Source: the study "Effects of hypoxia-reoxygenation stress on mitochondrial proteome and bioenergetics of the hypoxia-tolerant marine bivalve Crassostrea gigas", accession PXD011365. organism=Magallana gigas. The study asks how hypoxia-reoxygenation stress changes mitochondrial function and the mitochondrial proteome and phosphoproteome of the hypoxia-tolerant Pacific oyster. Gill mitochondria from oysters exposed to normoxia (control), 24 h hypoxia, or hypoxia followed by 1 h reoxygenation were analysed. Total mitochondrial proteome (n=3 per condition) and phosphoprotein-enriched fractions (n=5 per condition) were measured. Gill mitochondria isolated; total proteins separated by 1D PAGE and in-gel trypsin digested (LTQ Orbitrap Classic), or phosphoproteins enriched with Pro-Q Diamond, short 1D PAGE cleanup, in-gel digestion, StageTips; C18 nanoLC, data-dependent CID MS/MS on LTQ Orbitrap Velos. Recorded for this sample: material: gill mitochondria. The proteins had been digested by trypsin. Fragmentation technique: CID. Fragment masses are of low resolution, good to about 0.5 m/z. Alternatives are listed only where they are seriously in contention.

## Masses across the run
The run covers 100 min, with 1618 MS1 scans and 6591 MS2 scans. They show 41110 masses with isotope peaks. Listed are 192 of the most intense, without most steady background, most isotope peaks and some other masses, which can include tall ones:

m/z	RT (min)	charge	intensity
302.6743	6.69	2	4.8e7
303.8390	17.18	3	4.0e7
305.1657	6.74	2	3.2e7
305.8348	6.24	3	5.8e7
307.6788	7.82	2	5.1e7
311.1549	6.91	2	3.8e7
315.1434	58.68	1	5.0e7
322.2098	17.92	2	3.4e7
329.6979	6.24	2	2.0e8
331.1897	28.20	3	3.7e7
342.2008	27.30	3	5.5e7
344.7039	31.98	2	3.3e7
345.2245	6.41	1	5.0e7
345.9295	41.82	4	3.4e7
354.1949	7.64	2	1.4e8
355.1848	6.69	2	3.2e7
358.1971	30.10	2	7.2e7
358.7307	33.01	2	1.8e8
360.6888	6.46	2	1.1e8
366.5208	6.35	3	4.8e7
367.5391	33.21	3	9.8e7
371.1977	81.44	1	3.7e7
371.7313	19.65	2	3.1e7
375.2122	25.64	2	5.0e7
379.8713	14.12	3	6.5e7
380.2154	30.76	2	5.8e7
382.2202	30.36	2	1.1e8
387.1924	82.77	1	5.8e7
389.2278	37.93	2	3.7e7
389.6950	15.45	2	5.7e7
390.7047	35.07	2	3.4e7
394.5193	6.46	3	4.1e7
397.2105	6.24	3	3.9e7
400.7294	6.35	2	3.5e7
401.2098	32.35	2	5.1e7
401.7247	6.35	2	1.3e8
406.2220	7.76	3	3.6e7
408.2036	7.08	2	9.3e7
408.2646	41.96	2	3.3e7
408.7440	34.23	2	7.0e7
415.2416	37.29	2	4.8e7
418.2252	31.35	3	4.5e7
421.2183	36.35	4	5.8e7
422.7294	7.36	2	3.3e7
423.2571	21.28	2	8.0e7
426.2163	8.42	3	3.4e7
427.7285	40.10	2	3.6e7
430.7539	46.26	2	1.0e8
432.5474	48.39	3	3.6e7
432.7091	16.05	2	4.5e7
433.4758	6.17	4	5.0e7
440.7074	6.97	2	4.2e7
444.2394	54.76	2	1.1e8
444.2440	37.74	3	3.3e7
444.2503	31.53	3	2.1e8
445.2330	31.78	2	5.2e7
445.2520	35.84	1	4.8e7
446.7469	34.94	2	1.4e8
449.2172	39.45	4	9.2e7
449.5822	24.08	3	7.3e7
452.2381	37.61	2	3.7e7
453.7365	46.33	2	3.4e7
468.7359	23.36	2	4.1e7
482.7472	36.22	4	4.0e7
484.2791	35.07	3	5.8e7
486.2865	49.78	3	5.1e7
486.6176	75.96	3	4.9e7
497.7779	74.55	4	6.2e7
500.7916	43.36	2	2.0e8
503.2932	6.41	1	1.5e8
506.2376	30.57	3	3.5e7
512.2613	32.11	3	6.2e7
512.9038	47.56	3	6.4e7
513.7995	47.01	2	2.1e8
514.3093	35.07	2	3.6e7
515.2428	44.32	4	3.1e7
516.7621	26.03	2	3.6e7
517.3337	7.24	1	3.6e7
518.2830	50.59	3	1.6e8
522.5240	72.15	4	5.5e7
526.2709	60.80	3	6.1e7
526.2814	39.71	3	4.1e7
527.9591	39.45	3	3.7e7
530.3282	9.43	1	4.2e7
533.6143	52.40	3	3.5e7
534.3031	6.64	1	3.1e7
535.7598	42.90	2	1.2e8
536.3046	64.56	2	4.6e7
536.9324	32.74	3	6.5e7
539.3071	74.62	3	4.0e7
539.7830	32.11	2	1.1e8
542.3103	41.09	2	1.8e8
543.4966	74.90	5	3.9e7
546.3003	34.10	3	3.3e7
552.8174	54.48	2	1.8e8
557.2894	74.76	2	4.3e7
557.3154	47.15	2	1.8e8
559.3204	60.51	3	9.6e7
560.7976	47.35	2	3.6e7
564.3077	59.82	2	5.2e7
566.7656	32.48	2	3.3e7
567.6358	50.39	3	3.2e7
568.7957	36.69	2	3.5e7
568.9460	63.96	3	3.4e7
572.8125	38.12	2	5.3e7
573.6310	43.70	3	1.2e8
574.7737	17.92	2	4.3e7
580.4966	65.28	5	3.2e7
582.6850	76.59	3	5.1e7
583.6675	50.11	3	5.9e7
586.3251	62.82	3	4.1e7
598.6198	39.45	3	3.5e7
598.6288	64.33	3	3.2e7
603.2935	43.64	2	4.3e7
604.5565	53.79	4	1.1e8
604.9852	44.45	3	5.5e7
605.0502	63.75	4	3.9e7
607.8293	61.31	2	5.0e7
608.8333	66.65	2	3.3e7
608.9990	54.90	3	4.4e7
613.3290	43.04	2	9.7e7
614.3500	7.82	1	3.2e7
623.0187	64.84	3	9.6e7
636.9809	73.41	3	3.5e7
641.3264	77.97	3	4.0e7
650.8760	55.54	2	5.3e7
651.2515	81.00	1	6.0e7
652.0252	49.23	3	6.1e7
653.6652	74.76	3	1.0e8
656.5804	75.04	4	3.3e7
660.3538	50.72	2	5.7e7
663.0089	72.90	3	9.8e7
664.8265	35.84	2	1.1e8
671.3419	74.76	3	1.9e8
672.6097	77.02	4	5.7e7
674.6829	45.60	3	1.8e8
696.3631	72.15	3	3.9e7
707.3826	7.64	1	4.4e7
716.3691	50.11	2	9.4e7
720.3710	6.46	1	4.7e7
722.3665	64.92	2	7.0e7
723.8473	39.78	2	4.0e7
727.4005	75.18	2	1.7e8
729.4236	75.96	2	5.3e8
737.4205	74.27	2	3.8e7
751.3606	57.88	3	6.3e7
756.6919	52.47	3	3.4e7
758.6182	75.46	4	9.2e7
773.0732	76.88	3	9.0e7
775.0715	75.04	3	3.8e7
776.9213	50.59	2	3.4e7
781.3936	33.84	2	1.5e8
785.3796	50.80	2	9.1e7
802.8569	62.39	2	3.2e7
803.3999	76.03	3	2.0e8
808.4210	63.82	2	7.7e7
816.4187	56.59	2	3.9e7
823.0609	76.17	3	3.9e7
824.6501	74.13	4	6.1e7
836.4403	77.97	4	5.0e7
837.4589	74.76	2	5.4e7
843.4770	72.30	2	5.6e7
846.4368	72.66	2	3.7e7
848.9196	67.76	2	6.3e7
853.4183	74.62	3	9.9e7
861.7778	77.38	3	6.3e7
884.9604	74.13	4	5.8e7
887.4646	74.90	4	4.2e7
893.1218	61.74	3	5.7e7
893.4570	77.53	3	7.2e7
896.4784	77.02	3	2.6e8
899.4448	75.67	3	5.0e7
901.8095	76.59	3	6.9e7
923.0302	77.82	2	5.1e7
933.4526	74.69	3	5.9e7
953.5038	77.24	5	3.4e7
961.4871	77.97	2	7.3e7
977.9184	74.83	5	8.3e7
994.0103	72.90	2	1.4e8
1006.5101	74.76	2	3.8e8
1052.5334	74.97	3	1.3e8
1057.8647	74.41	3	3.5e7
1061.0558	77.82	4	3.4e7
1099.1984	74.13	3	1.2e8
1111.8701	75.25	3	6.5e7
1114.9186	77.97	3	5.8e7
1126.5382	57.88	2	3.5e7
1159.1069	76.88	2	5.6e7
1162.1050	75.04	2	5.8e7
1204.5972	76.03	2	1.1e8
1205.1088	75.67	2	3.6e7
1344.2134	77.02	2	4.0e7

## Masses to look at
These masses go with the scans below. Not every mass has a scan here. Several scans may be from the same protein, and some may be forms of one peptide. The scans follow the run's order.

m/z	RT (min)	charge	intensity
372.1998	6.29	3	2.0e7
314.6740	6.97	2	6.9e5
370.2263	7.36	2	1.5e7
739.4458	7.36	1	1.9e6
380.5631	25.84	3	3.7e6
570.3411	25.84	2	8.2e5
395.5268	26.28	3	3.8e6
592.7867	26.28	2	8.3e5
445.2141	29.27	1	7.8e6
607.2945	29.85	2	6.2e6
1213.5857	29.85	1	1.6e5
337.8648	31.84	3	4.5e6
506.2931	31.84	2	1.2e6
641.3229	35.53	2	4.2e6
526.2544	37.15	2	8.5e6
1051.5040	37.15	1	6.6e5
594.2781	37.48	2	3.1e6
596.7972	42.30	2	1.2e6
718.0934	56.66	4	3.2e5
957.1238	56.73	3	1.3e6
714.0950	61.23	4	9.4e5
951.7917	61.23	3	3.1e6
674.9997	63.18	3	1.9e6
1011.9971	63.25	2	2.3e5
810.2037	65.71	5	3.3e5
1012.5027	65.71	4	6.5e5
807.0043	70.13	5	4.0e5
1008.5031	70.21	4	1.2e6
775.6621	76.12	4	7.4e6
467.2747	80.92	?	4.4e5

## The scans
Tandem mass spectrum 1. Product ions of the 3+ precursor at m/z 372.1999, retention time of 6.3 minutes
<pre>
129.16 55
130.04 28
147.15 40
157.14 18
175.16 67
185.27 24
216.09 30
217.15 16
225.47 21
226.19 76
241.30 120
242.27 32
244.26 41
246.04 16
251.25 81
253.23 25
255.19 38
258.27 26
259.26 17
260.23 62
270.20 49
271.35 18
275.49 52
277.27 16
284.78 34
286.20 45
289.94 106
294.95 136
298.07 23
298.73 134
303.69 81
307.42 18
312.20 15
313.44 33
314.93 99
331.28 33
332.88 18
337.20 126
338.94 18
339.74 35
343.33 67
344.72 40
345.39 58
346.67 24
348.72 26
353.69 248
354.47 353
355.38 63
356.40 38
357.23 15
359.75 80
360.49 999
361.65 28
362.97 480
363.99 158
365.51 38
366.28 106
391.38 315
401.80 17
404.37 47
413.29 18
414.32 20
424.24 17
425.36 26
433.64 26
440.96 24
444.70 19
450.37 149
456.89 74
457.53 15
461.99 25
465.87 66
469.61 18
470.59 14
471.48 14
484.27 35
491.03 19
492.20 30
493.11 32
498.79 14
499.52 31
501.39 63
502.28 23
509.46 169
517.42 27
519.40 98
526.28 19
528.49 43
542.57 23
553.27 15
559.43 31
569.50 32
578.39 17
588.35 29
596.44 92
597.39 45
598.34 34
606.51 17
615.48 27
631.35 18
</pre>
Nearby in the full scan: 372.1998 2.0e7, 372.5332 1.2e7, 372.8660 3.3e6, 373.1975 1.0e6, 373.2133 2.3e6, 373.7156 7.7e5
Marked peaks: 175.16 y1, 185.27 b2, 294.95 y5-H2O++, 298.73 b6++, 303.69 y5++, 313.44 b3, 362.97 b7++, 366.28 parent-H2O+++, 391.38 y3, 509.46 b5, 519.40 y4, 596.44 b6, 597.39 b6 M+1
Best hit: SPKPVSQTDR (prob. 0.99)
Source protein: Dolichyl-diphosphooligosaccharide--protein glycosyltransferase subunit 1 (A0A8W8LRU3, Magallana gigas)

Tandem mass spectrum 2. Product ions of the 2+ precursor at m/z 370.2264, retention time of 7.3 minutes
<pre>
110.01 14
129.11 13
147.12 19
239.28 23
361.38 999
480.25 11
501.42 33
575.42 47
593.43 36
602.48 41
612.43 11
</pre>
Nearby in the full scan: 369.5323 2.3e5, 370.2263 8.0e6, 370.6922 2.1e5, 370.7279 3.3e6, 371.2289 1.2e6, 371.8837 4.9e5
Marked peaks: 147.12 y1, 239.28 b2, 361.38 parent-H2O++, 480.25 b5, 501.42 y5, 575.42 b6-H2O, 593.43 b6, 602.48 y6
Best hit: HTGALLK (prob. 0.85)
Source protein: Dolichyl-diphosphooligosaccharide--protein glycosyltransferase subunit 1 (A0A8W8LRU3, Magallana gigas)

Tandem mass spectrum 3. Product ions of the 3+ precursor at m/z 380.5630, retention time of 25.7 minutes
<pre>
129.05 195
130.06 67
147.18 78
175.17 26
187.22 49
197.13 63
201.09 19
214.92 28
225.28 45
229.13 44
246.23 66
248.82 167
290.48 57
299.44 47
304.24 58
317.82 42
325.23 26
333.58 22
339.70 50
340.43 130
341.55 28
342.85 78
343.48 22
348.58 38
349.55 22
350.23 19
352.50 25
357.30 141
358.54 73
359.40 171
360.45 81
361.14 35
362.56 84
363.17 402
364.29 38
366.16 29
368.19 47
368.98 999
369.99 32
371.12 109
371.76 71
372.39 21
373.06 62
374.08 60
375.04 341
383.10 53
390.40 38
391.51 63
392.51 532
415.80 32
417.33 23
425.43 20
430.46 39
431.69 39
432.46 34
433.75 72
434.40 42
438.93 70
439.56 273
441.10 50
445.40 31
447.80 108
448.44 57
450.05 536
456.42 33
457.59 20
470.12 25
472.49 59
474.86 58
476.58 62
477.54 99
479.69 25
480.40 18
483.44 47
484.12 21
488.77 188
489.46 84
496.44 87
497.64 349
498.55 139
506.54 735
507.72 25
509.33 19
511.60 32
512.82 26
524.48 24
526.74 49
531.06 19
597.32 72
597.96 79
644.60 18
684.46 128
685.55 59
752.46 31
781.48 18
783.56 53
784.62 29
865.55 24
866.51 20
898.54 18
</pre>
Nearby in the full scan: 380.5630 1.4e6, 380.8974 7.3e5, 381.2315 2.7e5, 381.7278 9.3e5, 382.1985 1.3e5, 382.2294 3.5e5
Marked peaks: 147.18 y1, 246.23 y2, 248.82 y4++, 357.30 b3, 359.40 y3, 392.51 y7++, 447.80 b8++, 450.05 y8++, 456.42 b4, 488.77 b9-H2O++ or b9-NH3++, 496.44 y4, 497.64 b9++, 506.54 y9++, 684.46 y6, 685.55 y6 M+1, 781.48 b7, 783.56 y7, 784.62 y7 M+1, 898.54 y8
Best hit: KIDVSTHLVK (prob. 0.99)
Source protein: Dolichyl-diphosphooligosaccharide--protein glycosyltransferase subunit 1 (A0A8W8LRU3, Magallana gigas)

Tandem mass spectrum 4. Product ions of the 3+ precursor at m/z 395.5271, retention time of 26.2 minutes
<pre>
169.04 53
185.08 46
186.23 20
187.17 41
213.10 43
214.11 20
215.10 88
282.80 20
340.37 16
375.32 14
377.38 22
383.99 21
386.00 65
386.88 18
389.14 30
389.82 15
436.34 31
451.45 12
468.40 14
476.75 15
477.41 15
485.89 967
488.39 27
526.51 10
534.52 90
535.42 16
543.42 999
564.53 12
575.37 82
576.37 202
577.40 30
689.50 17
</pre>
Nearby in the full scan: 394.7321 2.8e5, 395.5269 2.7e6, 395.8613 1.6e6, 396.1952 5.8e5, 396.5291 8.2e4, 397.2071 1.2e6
Marked peaks: 187.17 a2, 215.10 b2, 436.34 y3, 485.89 y7++, 534.52 y8-H2O++, 543.42 y8++
Best hit: VDYQDKFNR (prob. 0.99)
Source protein: Alpha-mannosidase (A0A8W8ILW0, Magallana gigas)

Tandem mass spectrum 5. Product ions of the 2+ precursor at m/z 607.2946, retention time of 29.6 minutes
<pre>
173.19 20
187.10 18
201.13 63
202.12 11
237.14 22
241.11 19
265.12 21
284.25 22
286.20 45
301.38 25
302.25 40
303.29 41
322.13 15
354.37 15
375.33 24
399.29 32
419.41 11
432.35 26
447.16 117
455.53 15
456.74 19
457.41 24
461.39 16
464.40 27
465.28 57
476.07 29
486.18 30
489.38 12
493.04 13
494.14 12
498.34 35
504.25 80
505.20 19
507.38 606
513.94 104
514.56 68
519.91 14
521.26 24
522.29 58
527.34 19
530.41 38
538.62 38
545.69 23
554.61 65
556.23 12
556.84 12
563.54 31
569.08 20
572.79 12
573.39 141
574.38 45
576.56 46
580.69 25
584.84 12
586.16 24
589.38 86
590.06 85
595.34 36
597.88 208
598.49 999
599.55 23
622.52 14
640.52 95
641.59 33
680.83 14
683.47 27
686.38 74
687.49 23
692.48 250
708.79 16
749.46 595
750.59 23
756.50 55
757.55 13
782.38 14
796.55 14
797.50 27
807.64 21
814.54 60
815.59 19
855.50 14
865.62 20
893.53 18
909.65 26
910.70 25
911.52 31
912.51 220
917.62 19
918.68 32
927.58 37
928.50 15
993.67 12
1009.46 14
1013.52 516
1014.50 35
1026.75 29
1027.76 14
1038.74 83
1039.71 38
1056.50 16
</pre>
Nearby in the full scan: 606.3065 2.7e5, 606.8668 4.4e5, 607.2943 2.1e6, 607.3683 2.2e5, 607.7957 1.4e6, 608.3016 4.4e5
Marked peaks: 173.19 a2, 201.13 b2, 284.25 b3-H2O, 286.20 y2-NH3, 302.25 b3, 303.29 y2, 432.35 y3, 447.16 b4-H2O, 465.28 b4, 504.25 b5-H2O, 505.20 b5-H2O M+1, 507.38 y8++, 522.29 b5, 595.34 y4, 598.49 parent-H2O++, 692.48 y5, 749.46 y6, 750.59 y6 M+1, 911.52 b8, 912.51 y7, 1013.52 y8, 1014.50 y8 M+1
Best hit: TVTYGPYEQR (prob. 0.99)
Source protein: Dolichyl-diphosphooligosaccharide--protein glycosyltransferase subunit 1 (A0A8W8LRU3, Magallana gigas)

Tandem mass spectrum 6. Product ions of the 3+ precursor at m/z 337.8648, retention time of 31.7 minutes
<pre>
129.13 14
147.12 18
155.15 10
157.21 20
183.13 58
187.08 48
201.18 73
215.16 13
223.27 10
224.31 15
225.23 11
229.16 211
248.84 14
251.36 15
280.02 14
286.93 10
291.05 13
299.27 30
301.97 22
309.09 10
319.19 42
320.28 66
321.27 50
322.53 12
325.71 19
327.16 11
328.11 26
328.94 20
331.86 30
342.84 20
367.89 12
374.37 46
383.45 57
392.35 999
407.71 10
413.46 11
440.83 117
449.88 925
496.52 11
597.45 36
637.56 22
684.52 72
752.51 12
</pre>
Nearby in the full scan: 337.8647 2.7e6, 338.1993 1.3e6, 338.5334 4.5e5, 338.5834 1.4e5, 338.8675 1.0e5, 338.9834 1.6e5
Against scan 3, this peptide measures about 128.09 Da lighter. The peaks in common include scan 3's y6, y7++ and y8++. Shifted by that mass: that scan's b3 to 229.16 (b2 here), b4 to 328.11 (b3 here).
Marked peaks: 201.18 a2, 229.16 b2, 299.27 y5++, 328.11 b3, 331.86 parent-H2O+++, 392.35 y7++, 440.83 y8-H2O++, 449.88 y8++, 597.45 y5, 684.52 y6
Best hit: IDVSTHLVK (prob. 0.99)
Source protein: Dolichyl-diphosphooligosaccharide--protein glycosyltransferase subunit 1 (A0A8W8LRU3, Magallana gigas)

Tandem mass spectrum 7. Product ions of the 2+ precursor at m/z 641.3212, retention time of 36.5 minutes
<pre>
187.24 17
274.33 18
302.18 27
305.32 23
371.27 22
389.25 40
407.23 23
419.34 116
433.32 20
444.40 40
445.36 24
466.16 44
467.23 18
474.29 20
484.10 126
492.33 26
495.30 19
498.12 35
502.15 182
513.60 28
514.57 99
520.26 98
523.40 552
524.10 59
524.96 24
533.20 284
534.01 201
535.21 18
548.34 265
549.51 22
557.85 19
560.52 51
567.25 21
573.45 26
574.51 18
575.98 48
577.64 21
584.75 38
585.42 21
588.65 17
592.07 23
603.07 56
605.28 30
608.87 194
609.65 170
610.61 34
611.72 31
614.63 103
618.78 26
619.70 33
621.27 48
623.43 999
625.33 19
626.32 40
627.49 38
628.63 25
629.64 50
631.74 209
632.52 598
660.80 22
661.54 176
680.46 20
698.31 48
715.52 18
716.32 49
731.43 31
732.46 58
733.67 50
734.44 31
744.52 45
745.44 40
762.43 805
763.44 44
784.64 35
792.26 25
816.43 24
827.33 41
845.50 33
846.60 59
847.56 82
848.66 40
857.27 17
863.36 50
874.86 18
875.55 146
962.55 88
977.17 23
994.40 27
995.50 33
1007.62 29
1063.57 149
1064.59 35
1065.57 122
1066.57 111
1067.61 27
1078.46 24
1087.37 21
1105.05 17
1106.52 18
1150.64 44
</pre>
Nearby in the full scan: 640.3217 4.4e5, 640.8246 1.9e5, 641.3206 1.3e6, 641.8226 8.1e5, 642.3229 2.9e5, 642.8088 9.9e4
Marked peaks: 302.18 b3-H2O, 305.32 y3, 389.25 b4-H2O, 407.23 b4, 419.34 y4, 492.33 a5, 502.15 b5-H2O, 520.26 b5, 523.40 y10-H2O++, 548.34 y5, 549.51 y5 M+1, 621.27 b6, 632.52 parent-H2O++, 661.54 y6, 716.32 b7-H2O, 734.44 b7, 744.52 y7-H2O, 762.43 y7, 763.44 y7 M+1, 845.50 b8-H2O, 875.55 y8, 962.55 y9, 1063.57 y10, 1064.59 y10 M+1, 1078.46 b10, 1150.64 y11
Best hit: MSTSITLENTGK (prob. 0.99)
Source protein: Dolichyl-diphosphooligosaccharide--protein glycosyltransferase subunit 1 (A0A8W8LRU3, Magallana gigas)

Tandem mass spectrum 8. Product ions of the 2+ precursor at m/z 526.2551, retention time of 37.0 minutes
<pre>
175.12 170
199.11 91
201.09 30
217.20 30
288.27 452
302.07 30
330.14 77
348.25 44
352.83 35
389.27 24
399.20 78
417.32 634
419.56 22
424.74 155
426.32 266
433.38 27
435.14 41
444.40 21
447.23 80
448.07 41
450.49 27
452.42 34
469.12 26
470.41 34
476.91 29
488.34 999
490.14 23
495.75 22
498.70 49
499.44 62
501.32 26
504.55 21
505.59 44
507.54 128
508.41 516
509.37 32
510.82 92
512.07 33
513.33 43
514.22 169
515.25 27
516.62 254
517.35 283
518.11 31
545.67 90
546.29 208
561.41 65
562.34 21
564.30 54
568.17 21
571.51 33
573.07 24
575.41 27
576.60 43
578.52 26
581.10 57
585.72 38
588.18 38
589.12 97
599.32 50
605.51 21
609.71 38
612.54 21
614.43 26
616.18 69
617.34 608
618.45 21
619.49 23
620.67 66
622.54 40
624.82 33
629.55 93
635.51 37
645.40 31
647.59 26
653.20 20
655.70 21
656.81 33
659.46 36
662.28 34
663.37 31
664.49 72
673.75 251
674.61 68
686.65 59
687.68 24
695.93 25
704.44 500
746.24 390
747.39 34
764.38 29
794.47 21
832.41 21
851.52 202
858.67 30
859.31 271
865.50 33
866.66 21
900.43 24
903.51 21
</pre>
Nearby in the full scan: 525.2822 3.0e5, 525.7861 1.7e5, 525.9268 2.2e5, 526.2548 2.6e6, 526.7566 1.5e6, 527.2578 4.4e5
Marked peaks: 175.12 y1, 201.09 b2, 288.27 y2, 330.14 b3-H2O, 348.25 b3, 417.32 y3, 426.32 y7++, 488.34 y4, 517.35 parent-H2O++, 546.29 b5-H2O, 564.30 b5, 599.32 y5-H2O, 617.34 y5, 618.45 y5 M+1, 704.44 y6, 764.38 b7, 851.52 y7
Best hit: EAFSEAELR (prob. 0.99)
Source protein: Dolichyl-diphosphooligosaccharide--protein glycosyltransferase subunit 1 (A0A8W8LRU3, Magallana gigas)

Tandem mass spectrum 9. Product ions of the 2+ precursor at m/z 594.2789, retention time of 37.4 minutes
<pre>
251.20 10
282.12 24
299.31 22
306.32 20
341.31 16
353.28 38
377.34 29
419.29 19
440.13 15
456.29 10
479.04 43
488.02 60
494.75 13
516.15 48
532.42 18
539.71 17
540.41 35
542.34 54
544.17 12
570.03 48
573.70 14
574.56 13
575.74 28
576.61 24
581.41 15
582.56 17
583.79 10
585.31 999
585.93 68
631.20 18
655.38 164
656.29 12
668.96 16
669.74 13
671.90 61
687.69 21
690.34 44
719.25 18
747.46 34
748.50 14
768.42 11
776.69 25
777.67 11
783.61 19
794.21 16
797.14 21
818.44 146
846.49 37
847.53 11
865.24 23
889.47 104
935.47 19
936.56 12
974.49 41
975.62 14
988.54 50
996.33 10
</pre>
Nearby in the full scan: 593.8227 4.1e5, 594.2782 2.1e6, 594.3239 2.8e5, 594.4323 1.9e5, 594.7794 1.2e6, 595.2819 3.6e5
Marked peaks: 282.12 b3-NH3, 299.31 b3, 306.32 y2, 353.28 b4-NH3, 377.34 y3, 540.41 y4, 585.31 parent-H2O++, 655.38 y5, 656.29 y5 M+1, 818.44 y6, 889.47 y7, 988.54 y8
Best hit: QAVAYDYAMR (prob. 0.99)
Source protein: Alpha-mannosidase (A0A8W8ILW0, Magallana gigas)

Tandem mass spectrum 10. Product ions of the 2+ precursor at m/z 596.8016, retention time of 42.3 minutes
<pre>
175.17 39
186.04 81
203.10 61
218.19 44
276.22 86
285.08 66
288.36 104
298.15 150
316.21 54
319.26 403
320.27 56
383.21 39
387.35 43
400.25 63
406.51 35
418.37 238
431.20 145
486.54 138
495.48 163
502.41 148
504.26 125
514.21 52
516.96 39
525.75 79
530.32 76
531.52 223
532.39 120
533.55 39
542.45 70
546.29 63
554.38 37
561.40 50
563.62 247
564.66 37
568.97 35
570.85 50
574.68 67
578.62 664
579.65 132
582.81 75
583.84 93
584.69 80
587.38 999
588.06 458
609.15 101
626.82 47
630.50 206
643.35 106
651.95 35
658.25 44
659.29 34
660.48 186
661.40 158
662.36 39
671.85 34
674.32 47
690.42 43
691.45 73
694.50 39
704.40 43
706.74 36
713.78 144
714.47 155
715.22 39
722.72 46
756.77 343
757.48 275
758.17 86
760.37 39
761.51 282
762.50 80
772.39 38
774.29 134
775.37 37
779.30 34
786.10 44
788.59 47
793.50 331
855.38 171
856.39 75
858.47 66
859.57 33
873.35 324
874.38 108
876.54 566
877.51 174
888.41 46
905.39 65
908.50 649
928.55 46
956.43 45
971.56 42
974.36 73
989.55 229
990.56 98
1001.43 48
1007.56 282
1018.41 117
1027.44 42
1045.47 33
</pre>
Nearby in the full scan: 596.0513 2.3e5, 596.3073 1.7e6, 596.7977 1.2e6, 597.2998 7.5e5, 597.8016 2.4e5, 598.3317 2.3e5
Marked peaks: 175.17 y1, 186.04 b2, 288.36 y2, 383.21 b4-NH3, 387.35 y3, 400.25 b4, 502.41 y4, 504.26 y8++, 546.29 b5-NH3, 561.40 y9++, 587.38 parent-H2O++, 630.50 y5, 674.32 b6-NH3, 691.45 b6, 793.50 y6, 888.41 b8-NH3, 905.39 b8, 908.50 y7, 989.55 y8-H2O, 990.56 y8-H2O M+1, 1007.56 y8
Best hit: ANVDYQDVIR (prob. 0.99)
Source protein: S-adenosylmethionine synthase (CGI_10006000, K1PVW0, Magallana gigas)

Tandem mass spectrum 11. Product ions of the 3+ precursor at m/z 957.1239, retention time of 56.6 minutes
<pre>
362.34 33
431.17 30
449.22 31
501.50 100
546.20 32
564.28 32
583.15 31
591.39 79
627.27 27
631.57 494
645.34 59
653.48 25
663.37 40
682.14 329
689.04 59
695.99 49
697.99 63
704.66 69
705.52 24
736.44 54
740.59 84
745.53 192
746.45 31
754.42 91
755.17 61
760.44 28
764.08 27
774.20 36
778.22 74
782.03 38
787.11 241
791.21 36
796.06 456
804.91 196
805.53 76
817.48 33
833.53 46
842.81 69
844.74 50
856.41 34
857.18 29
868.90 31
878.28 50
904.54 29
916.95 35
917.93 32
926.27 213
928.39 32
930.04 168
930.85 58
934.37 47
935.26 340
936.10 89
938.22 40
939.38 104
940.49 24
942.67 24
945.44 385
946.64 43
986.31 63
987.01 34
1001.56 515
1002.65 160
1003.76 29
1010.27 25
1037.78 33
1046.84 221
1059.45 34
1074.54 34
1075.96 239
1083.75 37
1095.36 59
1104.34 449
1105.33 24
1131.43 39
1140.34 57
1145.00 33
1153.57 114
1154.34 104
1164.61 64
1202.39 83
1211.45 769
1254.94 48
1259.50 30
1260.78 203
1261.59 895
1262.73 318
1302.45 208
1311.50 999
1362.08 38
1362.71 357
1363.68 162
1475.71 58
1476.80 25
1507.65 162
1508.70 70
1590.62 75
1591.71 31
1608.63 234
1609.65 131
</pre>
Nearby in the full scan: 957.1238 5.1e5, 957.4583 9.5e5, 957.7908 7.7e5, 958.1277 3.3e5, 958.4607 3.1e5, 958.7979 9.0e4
Marked peaks: 362.34 y3, 431.17 b4-H2O, 449.22 b4, 501.50 y9++, 546.20 b5-H2O, 564.28 b5, 591.39 y5, 631.57 y11++, 645.34 b6-H2O, 663.37 b6, 682.14 y12++, 745.53 b14-H2O++, 754.42 b14++, 778.22 b7, 796.06 b15-H2O++, 804.91 b15++, 904.54 y8, 934.37 b9-H2O, 935.26 b17++, 1001.56 y9, 1002.65 y9 M+1, 1046.84 y19++, 1104.34 y20++, 1153.57 y21++, 1164.61 y10, 1211.45 y22++, 1260.78 y23++, 1261.59 y11, 1262.73 y11 M+1, 1311.50 y24++, 1362.08 b25++, 1362.71 y12, 1363.68 y12 M+1, 1475.71 y13, 1476.80 y13 M+1, 1507.65 b14, 1508.70 b14 M+1, 1608.63 b15, 1609.65 b15 M+1
Best hit: TM(+15.99)TVDVDSSYAHALTPYPAEITQSQK (prob. 0.99)
Source protein: Dolichyl-diphosphooligosaccharide--protein glycosyltransferase subunit 1 (A0A8W8LRU3, Magallana gigas)

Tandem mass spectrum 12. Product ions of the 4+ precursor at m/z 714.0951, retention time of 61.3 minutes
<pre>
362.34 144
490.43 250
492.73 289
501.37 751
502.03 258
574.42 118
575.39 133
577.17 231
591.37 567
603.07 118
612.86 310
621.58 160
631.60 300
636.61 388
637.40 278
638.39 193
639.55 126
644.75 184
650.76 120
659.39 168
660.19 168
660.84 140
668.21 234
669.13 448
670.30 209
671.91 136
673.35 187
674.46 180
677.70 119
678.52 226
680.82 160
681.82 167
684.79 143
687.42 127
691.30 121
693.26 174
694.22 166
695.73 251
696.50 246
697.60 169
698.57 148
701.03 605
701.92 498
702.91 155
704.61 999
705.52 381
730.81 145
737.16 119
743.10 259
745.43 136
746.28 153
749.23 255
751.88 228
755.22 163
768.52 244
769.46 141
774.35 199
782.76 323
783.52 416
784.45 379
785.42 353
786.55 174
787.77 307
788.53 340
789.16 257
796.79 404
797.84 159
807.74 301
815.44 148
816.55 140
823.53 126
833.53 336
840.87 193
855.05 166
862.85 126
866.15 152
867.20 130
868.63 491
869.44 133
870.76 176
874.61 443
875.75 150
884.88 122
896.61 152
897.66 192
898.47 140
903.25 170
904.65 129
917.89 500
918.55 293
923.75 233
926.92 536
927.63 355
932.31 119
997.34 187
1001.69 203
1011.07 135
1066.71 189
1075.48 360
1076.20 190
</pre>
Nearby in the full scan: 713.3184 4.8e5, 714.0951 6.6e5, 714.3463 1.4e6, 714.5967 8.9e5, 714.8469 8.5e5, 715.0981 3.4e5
Relative to scan 11, the neutral mass is about 16.00 Da lighter. Recurring here: that scan's y3, y5, y8, y9 and y11++. Shifted by that mass, divided by the ion's charge: that scan's b15++ to 796.79, b17++ to 926.92.
Marked peaks: 362.34 y3, 490.43 y4, 591.37 y5, 631.60 y11++, 669.13 y18+++, 704.61 y6, 705.52 y6 M+1, 796.79 b15++, 833.53 y7, 874.61 y24+++, 904.65 y8, 926.92 b17++, 1001.69 y9, 1011.07 b19++, 1075.48 b20++
Best hit: TMTVDVDSSYAHALTPYPAEITQSQK (prob. 0.99)
Source protein: Dolichyl-diphosphooligosaccharide--protein glycosyltransferase subunit 1 (A0A8W8LRU3, Magallana gigas)

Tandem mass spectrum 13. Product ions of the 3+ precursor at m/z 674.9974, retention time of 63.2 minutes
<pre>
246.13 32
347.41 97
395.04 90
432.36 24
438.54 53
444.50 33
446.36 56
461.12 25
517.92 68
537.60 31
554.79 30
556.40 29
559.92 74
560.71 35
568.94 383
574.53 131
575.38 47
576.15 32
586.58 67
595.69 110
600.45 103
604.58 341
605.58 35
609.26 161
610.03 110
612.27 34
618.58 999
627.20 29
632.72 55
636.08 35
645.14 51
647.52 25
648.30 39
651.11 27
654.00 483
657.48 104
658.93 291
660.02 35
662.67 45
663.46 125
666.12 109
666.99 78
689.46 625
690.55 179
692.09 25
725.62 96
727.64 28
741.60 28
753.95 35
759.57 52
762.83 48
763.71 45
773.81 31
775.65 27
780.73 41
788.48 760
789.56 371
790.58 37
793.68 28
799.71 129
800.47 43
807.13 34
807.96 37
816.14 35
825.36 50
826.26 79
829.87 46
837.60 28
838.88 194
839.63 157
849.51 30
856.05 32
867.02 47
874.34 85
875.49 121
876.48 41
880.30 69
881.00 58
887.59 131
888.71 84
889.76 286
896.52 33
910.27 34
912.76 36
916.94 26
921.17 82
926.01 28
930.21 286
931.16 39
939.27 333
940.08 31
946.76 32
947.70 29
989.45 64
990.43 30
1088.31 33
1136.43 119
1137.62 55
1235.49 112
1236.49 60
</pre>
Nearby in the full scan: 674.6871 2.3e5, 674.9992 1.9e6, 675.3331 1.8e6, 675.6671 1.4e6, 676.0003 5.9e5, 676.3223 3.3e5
Marked peaks: 246.13 y2, 347.41 y3, 395.04 y7++, 444.50 y8++, 446.36 y4, 517.92 y9++, 556.40 y5-H2O, 568.94 b9++, 574.53 y5, 609.26 b10-H2O++, 612.27 b5, 618.58 b10++, 658.93 b11-H2O++, 689.46 y6, 690.55 y6 M+1, 725.62 b12++, 759.57 b6, 788.48 y7, 838.88 b14++, 874.34 b7, 887.59 y8, 888.71 y8 M+1, 889.76 b15++, 930.21 b16-H2O++ or y16-NH3++, 939.27 b16++, 989.45 b8, 990.43 b8 M+1, 1136.43 b9, 1137.62 b9 M+1, 1235.49 b10, 1236.49 b10 M+1
Best hit: FVDHIFDDM(+15.99)VVDQVTVK (prob. 0.99)
Source protein: Dolichyl-diphosphooligosaccharide--protein glycosyltransferase subunit 1 (A0A8W8LRU3, Magallana gigas)

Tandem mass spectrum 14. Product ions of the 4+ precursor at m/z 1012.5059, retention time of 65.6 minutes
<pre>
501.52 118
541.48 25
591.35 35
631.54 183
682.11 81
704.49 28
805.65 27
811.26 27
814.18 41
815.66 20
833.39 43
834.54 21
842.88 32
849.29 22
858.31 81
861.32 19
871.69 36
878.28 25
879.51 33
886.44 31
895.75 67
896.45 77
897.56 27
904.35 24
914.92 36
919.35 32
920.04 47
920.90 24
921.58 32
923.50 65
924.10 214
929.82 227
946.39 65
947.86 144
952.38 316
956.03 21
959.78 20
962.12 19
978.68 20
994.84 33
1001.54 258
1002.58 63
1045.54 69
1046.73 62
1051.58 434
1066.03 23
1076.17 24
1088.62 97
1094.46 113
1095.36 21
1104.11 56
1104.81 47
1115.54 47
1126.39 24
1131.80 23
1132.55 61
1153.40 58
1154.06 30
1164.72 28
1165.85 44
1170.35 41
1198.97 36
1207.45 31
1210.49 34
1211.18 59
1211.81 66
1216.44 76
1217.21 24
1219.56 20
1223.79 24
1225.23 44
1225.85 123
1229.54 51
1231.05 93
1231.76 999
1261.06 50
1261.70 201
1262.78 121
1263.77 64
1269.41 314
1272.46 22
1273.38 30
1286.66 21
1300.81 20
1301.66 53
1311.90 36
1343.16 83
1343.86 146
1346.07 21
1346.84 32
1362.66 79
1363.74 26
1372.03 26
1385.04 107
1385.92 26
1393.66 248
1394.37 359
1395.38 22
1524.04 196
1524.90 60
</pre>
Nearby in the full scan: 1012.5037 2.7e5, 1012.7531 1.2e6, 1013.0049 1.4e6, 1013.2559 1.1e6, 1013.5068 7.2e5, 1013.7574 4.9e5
Against scan 11, this peptide measures about 1177.64 Da heavier. The peaks in common include that scan's y9, y9++, y10, y11, y12, y12++, y20++ and y22++. Moved by the same mass, divided by the ion's charge: that scan's b14++ to 1343.16 (b25++ here), b15++ to 1393.66 (b26++ here), b17++ to 1524.04 (b28++ here).
Marked peaks: 501.52 y9++, 591.35 y5, 631.54 y11++ or b12-H2O++, 682.11 y12++, 704.49 y6, 833.39 y7, 834.54 y7 M+1, 858.31 b24+++, 896.45 b8, 897.56 b8 M+1, 904.35 y8, 929.82 b26+++, 1001.54 y9, 1002.58 y9 M+1, 1051.58 y29+++, 1094.46 y30+++, 1104.11 y20++, 1164.72 y10, 1211.18 y22++, 1231.76 y34+++, 1261.70 y11, 1262.78 y11 M+1, 1269.41 y35+++, 1343.16 b25++, 1362.66 y12, 1363.74 y12 M+1, 1385.04 y25++ or b26-H2O++, 1393.66 b26++, 1524.04 b28++
Best hit: IELPSNLEPGKTM(+15.99)TVDVDSSYAHALTPYPAEITQSQK (prob. 0.98)
Source protein: Dolichyl-diphosphooligosaccharide--protein glycosyltransferase subunit 1 (A0A8W8LRU3, Magallana gigas)

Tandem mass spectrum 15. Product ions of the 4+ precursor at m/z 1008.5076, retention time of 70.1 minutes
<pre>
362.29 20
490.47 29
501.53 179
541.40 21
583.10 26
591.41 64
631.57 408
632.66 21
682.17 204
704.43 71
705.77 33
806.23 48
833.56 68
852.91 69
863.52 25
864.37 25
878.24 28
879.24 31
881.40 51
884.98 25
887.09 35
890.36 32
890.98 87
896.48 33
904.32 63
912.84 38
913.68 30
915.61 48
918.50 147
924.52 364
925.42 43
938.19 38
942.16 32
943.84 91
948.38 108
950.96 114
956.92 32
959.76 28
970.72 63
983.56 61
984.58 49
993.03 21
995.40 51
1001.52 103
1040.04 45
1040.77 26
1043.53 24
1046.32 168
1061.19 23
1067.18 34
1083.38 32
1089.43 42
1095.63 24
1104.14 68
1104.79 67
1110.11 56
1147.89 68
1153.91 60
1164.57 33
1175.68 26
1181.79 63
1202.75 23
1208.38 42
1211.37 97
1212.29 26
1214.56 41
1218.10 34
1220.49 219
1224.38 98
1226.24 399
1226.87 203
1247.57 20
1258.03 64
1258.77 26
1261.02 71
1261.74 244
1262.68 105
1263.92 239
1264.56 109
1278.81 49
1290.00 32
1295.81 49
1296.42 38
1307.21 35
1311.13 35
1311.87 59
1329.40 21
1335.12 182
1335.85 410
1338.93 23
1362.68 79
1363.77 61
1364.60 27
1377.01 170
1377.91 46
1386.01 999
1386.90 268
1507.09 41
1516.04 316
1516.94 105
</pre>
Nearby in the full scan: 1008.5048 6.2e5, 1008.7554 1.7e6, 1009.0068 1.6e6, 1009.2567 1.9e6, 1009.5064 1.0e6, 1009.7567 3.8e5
Compared with scan 14, this peptide measures about 15.99 Da lighter. Recurring here: scan 14's y6, y7, y9, y9++, y10, y12, y12++ and y22++. Shifted by that mass, divided by the ion's charge: scan 14's b25++ to 1335.12, b26++ to 1386.01, b26+++ to 924.52, b28++ to 1516.04, y34+++ to 1226.24.
Marked peaks: 362.29 y3, 501.53 y9++, 591.41 y5, 631.57 y11++, 682.17 y12++, 704.43 y6, 833.56 y7, 896.48 b8, 924.52 b26+++, 983.56 y9-H2O, 1001.52 y9, 1046.32 y19++ or y29+++, 1164.57 y10, 1211.37 y22++, 1224.38 b34+++, 1226.24 y34+++, 1261.74 y11 or b12-H2O, 1263.92 y35+++, 1278.81 b24++, 1311.13 y24++, 1335.12 b25++, 1362.68 y12, 1363.77 y12 M+1, 1377.01 y25++ or b26-H2O++, 1386.01 b26++, 1516.04 b28++
Best hit: IELPSNLEPGKTMTVDVDSSYAHALTPYPAEITQSQK (prob. 0.99)
Source protein: Dolichyl-diphosphooligosaccharide--protein glycosyltransferase subunit 1 (A0A8W8LRU3, Magallana gigas)

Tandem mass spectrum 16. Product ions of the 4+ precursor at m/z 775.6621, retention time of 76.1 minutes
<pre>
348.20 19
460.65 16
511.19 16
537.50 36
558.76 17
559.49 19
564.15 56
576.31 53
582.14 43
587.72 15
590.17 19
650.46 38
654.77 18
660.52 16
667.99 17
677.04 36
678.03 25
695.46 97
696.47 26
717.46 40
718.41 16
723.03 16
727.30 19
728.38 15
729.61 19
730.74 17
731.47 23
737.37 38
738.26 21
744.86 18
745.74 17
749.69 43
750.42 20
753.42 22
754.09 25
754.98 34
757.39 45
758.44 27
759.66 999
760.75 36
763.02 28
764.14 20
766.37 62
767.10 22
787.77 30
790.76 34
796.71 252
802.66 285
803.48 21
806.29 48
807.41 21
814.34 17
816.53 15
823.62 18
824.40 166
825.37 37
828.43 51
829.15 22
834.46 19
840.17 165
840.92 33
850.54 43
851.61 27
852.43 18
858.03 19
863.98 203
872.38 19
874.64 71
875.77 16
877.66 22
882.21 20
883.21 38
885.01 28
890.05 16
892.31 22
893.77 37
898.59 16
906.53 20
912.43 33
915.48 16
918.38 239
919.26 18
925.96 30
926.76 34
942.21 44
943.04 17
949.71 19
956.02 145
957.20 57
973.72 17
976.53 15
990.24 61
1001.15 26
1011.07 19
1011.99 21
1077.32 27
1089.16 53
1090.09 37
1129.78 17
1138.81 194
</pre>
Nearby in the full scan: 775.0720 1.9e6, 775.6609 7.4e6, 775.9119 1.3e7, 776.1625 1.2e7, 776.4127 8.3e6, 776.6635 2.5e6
Marked peaks: 582.14 b5, 695.46 b6, 696.47 b6 M+1, 759.66 y20+++, 802.66 y21+++, 824.40 b7, 825.37 b7 M+1, 840.17 y22+++, 863.98 b15++ or y23+++, 918.38 y24+++, 925.96 y16++, 956.02 y25+++, 1138.81 y20++
Best hit: SFLYALEPSLQNYLSIITANVKDKDEK (prob. 0.90)
Source protein: Dolichyl-diphosphooligosaccharide--protein glycosyltransferase subunit 1 (A0A8W8LRU3, Magallana gigas)

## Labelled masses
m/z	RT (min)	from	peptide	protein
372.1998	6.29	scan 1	SPKPVSQTDR	Dolichyl-diphosphooligosaccharide--protein glycosyltransferase subunit 1 (A0A8W8LRU3)
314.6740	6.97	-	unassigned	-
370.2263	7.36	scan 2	HTGALLK	Dolichyl-diphosphooligosaccharide--protein glycosyltransferase subunit 1 (A0A8W8LRU3)
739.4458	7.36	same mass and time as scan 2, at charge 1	HTGALLK	Dolichyl-diphosphooligosaccharide--protein glycosyltransferase subunit 1 (A0A8W8LRU3)
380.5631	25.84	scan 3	KIDVSTHLVK	Dolichyl-diphosphooligosaccharide--protein glycosyltransferase subunit 1 (A0A8W8LRU3)
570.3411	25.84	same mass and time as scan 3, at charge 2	KIDVSTHLVK	Dolichyl-diphosphooligosaccharide--protein glycosyltransferase subunit 1 (A0A8W8LRU3)
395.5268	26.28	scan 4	VDYQDKFNR	Alpha-mannosidase (A0A8W8ILW0)
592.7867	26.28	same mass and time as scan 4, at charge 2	VDYQDKFNR	Alpha-mannosidase (A0A8W8ILW0)
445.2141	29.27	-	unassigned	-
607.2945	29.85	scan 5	TVTYGPYEQR	Dolichyl-diphosphooligosaccharide--protein glycosyltransferase subunit 1 (A0A8W8LRU3)
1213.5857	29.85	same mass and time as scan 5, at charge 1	TVTYGPYEQR	Dolichyl-diphosphooligosaccharide--protein glycosyltransferase subunit 1 (A0A8W8LRU3)
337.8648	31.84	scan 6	IDVSTHLVK	Dolichyl-diphosphooligosaccharide--protein glycosyltransferase subunit 1 (A0A8W8LRU3)
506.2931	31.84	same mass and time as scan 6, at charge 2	IDVSTHLVK	Dolichyl-diphosphooligosaccharide--protein glycosyltransferase subunit 1 (A0A8W8LRU3)
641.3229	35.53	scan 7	MSTSITLENTGK	Dolichyl-diphosphooligosaccharide--protein glycosyltransferase subunit 1 (A0A8W8LRU3)
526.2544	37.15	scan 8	EAFSEAELR	Dolichyl-diphosphooligosaccharide--protein glycosyltransferase subunit 1 (A0A8W8LRU3)
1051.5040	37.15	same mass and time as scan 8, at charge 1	EAFSEAELR	Dolichyl-diphosphooligosaccharide--protein glycosyltransferase subunit 1 (A0A8W8LRU3)
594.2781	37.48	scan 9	QAVAYDYAMR	Alpha-mannosidase (A0A8W8ILW0)
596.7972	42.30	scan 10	ANVDYQDVIR	S-adenosylmethionine synthase (K1PVW0)
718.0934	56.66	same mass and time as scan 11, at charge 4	TM(+15.99)TVDVDSSYAHALTPYPAEITQSQK	Dolichyl-diphosphooligosaccharide--protein glycosyltransferase subunit 1 (A0A8W8LRU3)
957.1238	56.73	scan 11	TM(+15.99)TVDVDSSYAHALTPYPAEITQSQK	Dolichyl-diphosphooligosaccharide--protein glycosyltransferase subunit 1 (A0A8W8LRU3)
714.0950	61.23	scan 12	TMTVDVDSSYAHALTPYPAEITQSQK	Dolichyl-diphosphooligosaccharide--protein glycosyltransferase subunit 1 (A0A8W8LRU3)
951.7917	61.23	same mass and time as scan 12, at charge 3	TMTVDVDSSYAHALTPYPAEITQSQK	Dolichyl-diphosphooligosaccharide--protein glycosyltransferase subunit 1 (A0A8W8LRU3)
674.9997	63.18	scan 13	FVDHIFDDM(+15.99)VVDQVTVK	Dolichyl-diphosphooligosaccharide--protein glycosyltransferase subunit 1 (A0A8W8LRU3)
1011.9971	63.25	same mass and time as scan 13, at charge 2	FVDHIFDDM(+15.99)VVDQVTVK	Dolichyl-diphosphooligosaccharide--protein glycosyltransferase subunit 1 (A0A8W8LRU3)
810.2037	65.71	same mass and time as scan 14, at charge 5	IELPSNLEPGKTM(+15.99)TVDVDSSYAHALTPYPAEITQSQK	Dolichyl-diphosphooligosaccharide--protein glycosyltransferase subunit 1 (A0A8W8LRU3)
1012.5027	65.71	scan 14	IELPSNLEPGKTM(+15.99)TVDVDSSYAHALTPYPAEITQSQK	Dolichyl-diphosphooligosaccharide--protein glycosyltransferase subunit 1 (A0A8W8LRU3)
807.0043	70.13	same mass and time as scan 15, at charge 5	IELPSNLEPGKTMTVDVDSSYAHALTPYPAEITQSQK	Dolichyl-diphosphooligosaccharide--protein glycosyltransferase subunit 1 (A0A8W8LRU3)
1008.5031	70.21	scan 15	IELPSNLEPGKTMTVDVDSSYAHALTPYPAEITQSQK	Dolichyl-diphosphooligosaccharide--protein glycosyltransferase subunit 1 (A0A8W8LRU3)
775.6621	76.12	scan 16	SFLYALEPSLQNYLSIITANVKDKDEK	Dolichyl-diphosphooligosaccharide--protein glycosyltransferase subunit 1 (A0A8W8LRU3)
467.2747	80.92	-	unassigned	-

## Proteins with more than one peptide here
- Scans 1, 2, 3, 5, 6, 7, 8, 11, 12, 13, 14, 15 and 16: 11 peptides of Dolichyl-diphosphooligosaccharide--protein glycosyltransferase subunit 1 (A0A8W8LRU3, Magallana gigas). These scans cover residues 38-59, 64-90, 109-145, 182-210, 247-253 and 349-365 of its 602 residues.
- Scans 4 and 9: 2 peptides of Alpha-mannosidase (A0A8W8ILW0, Magallana gigas). These scans cover residues 204-212 and 436-445 of its 1011 residues.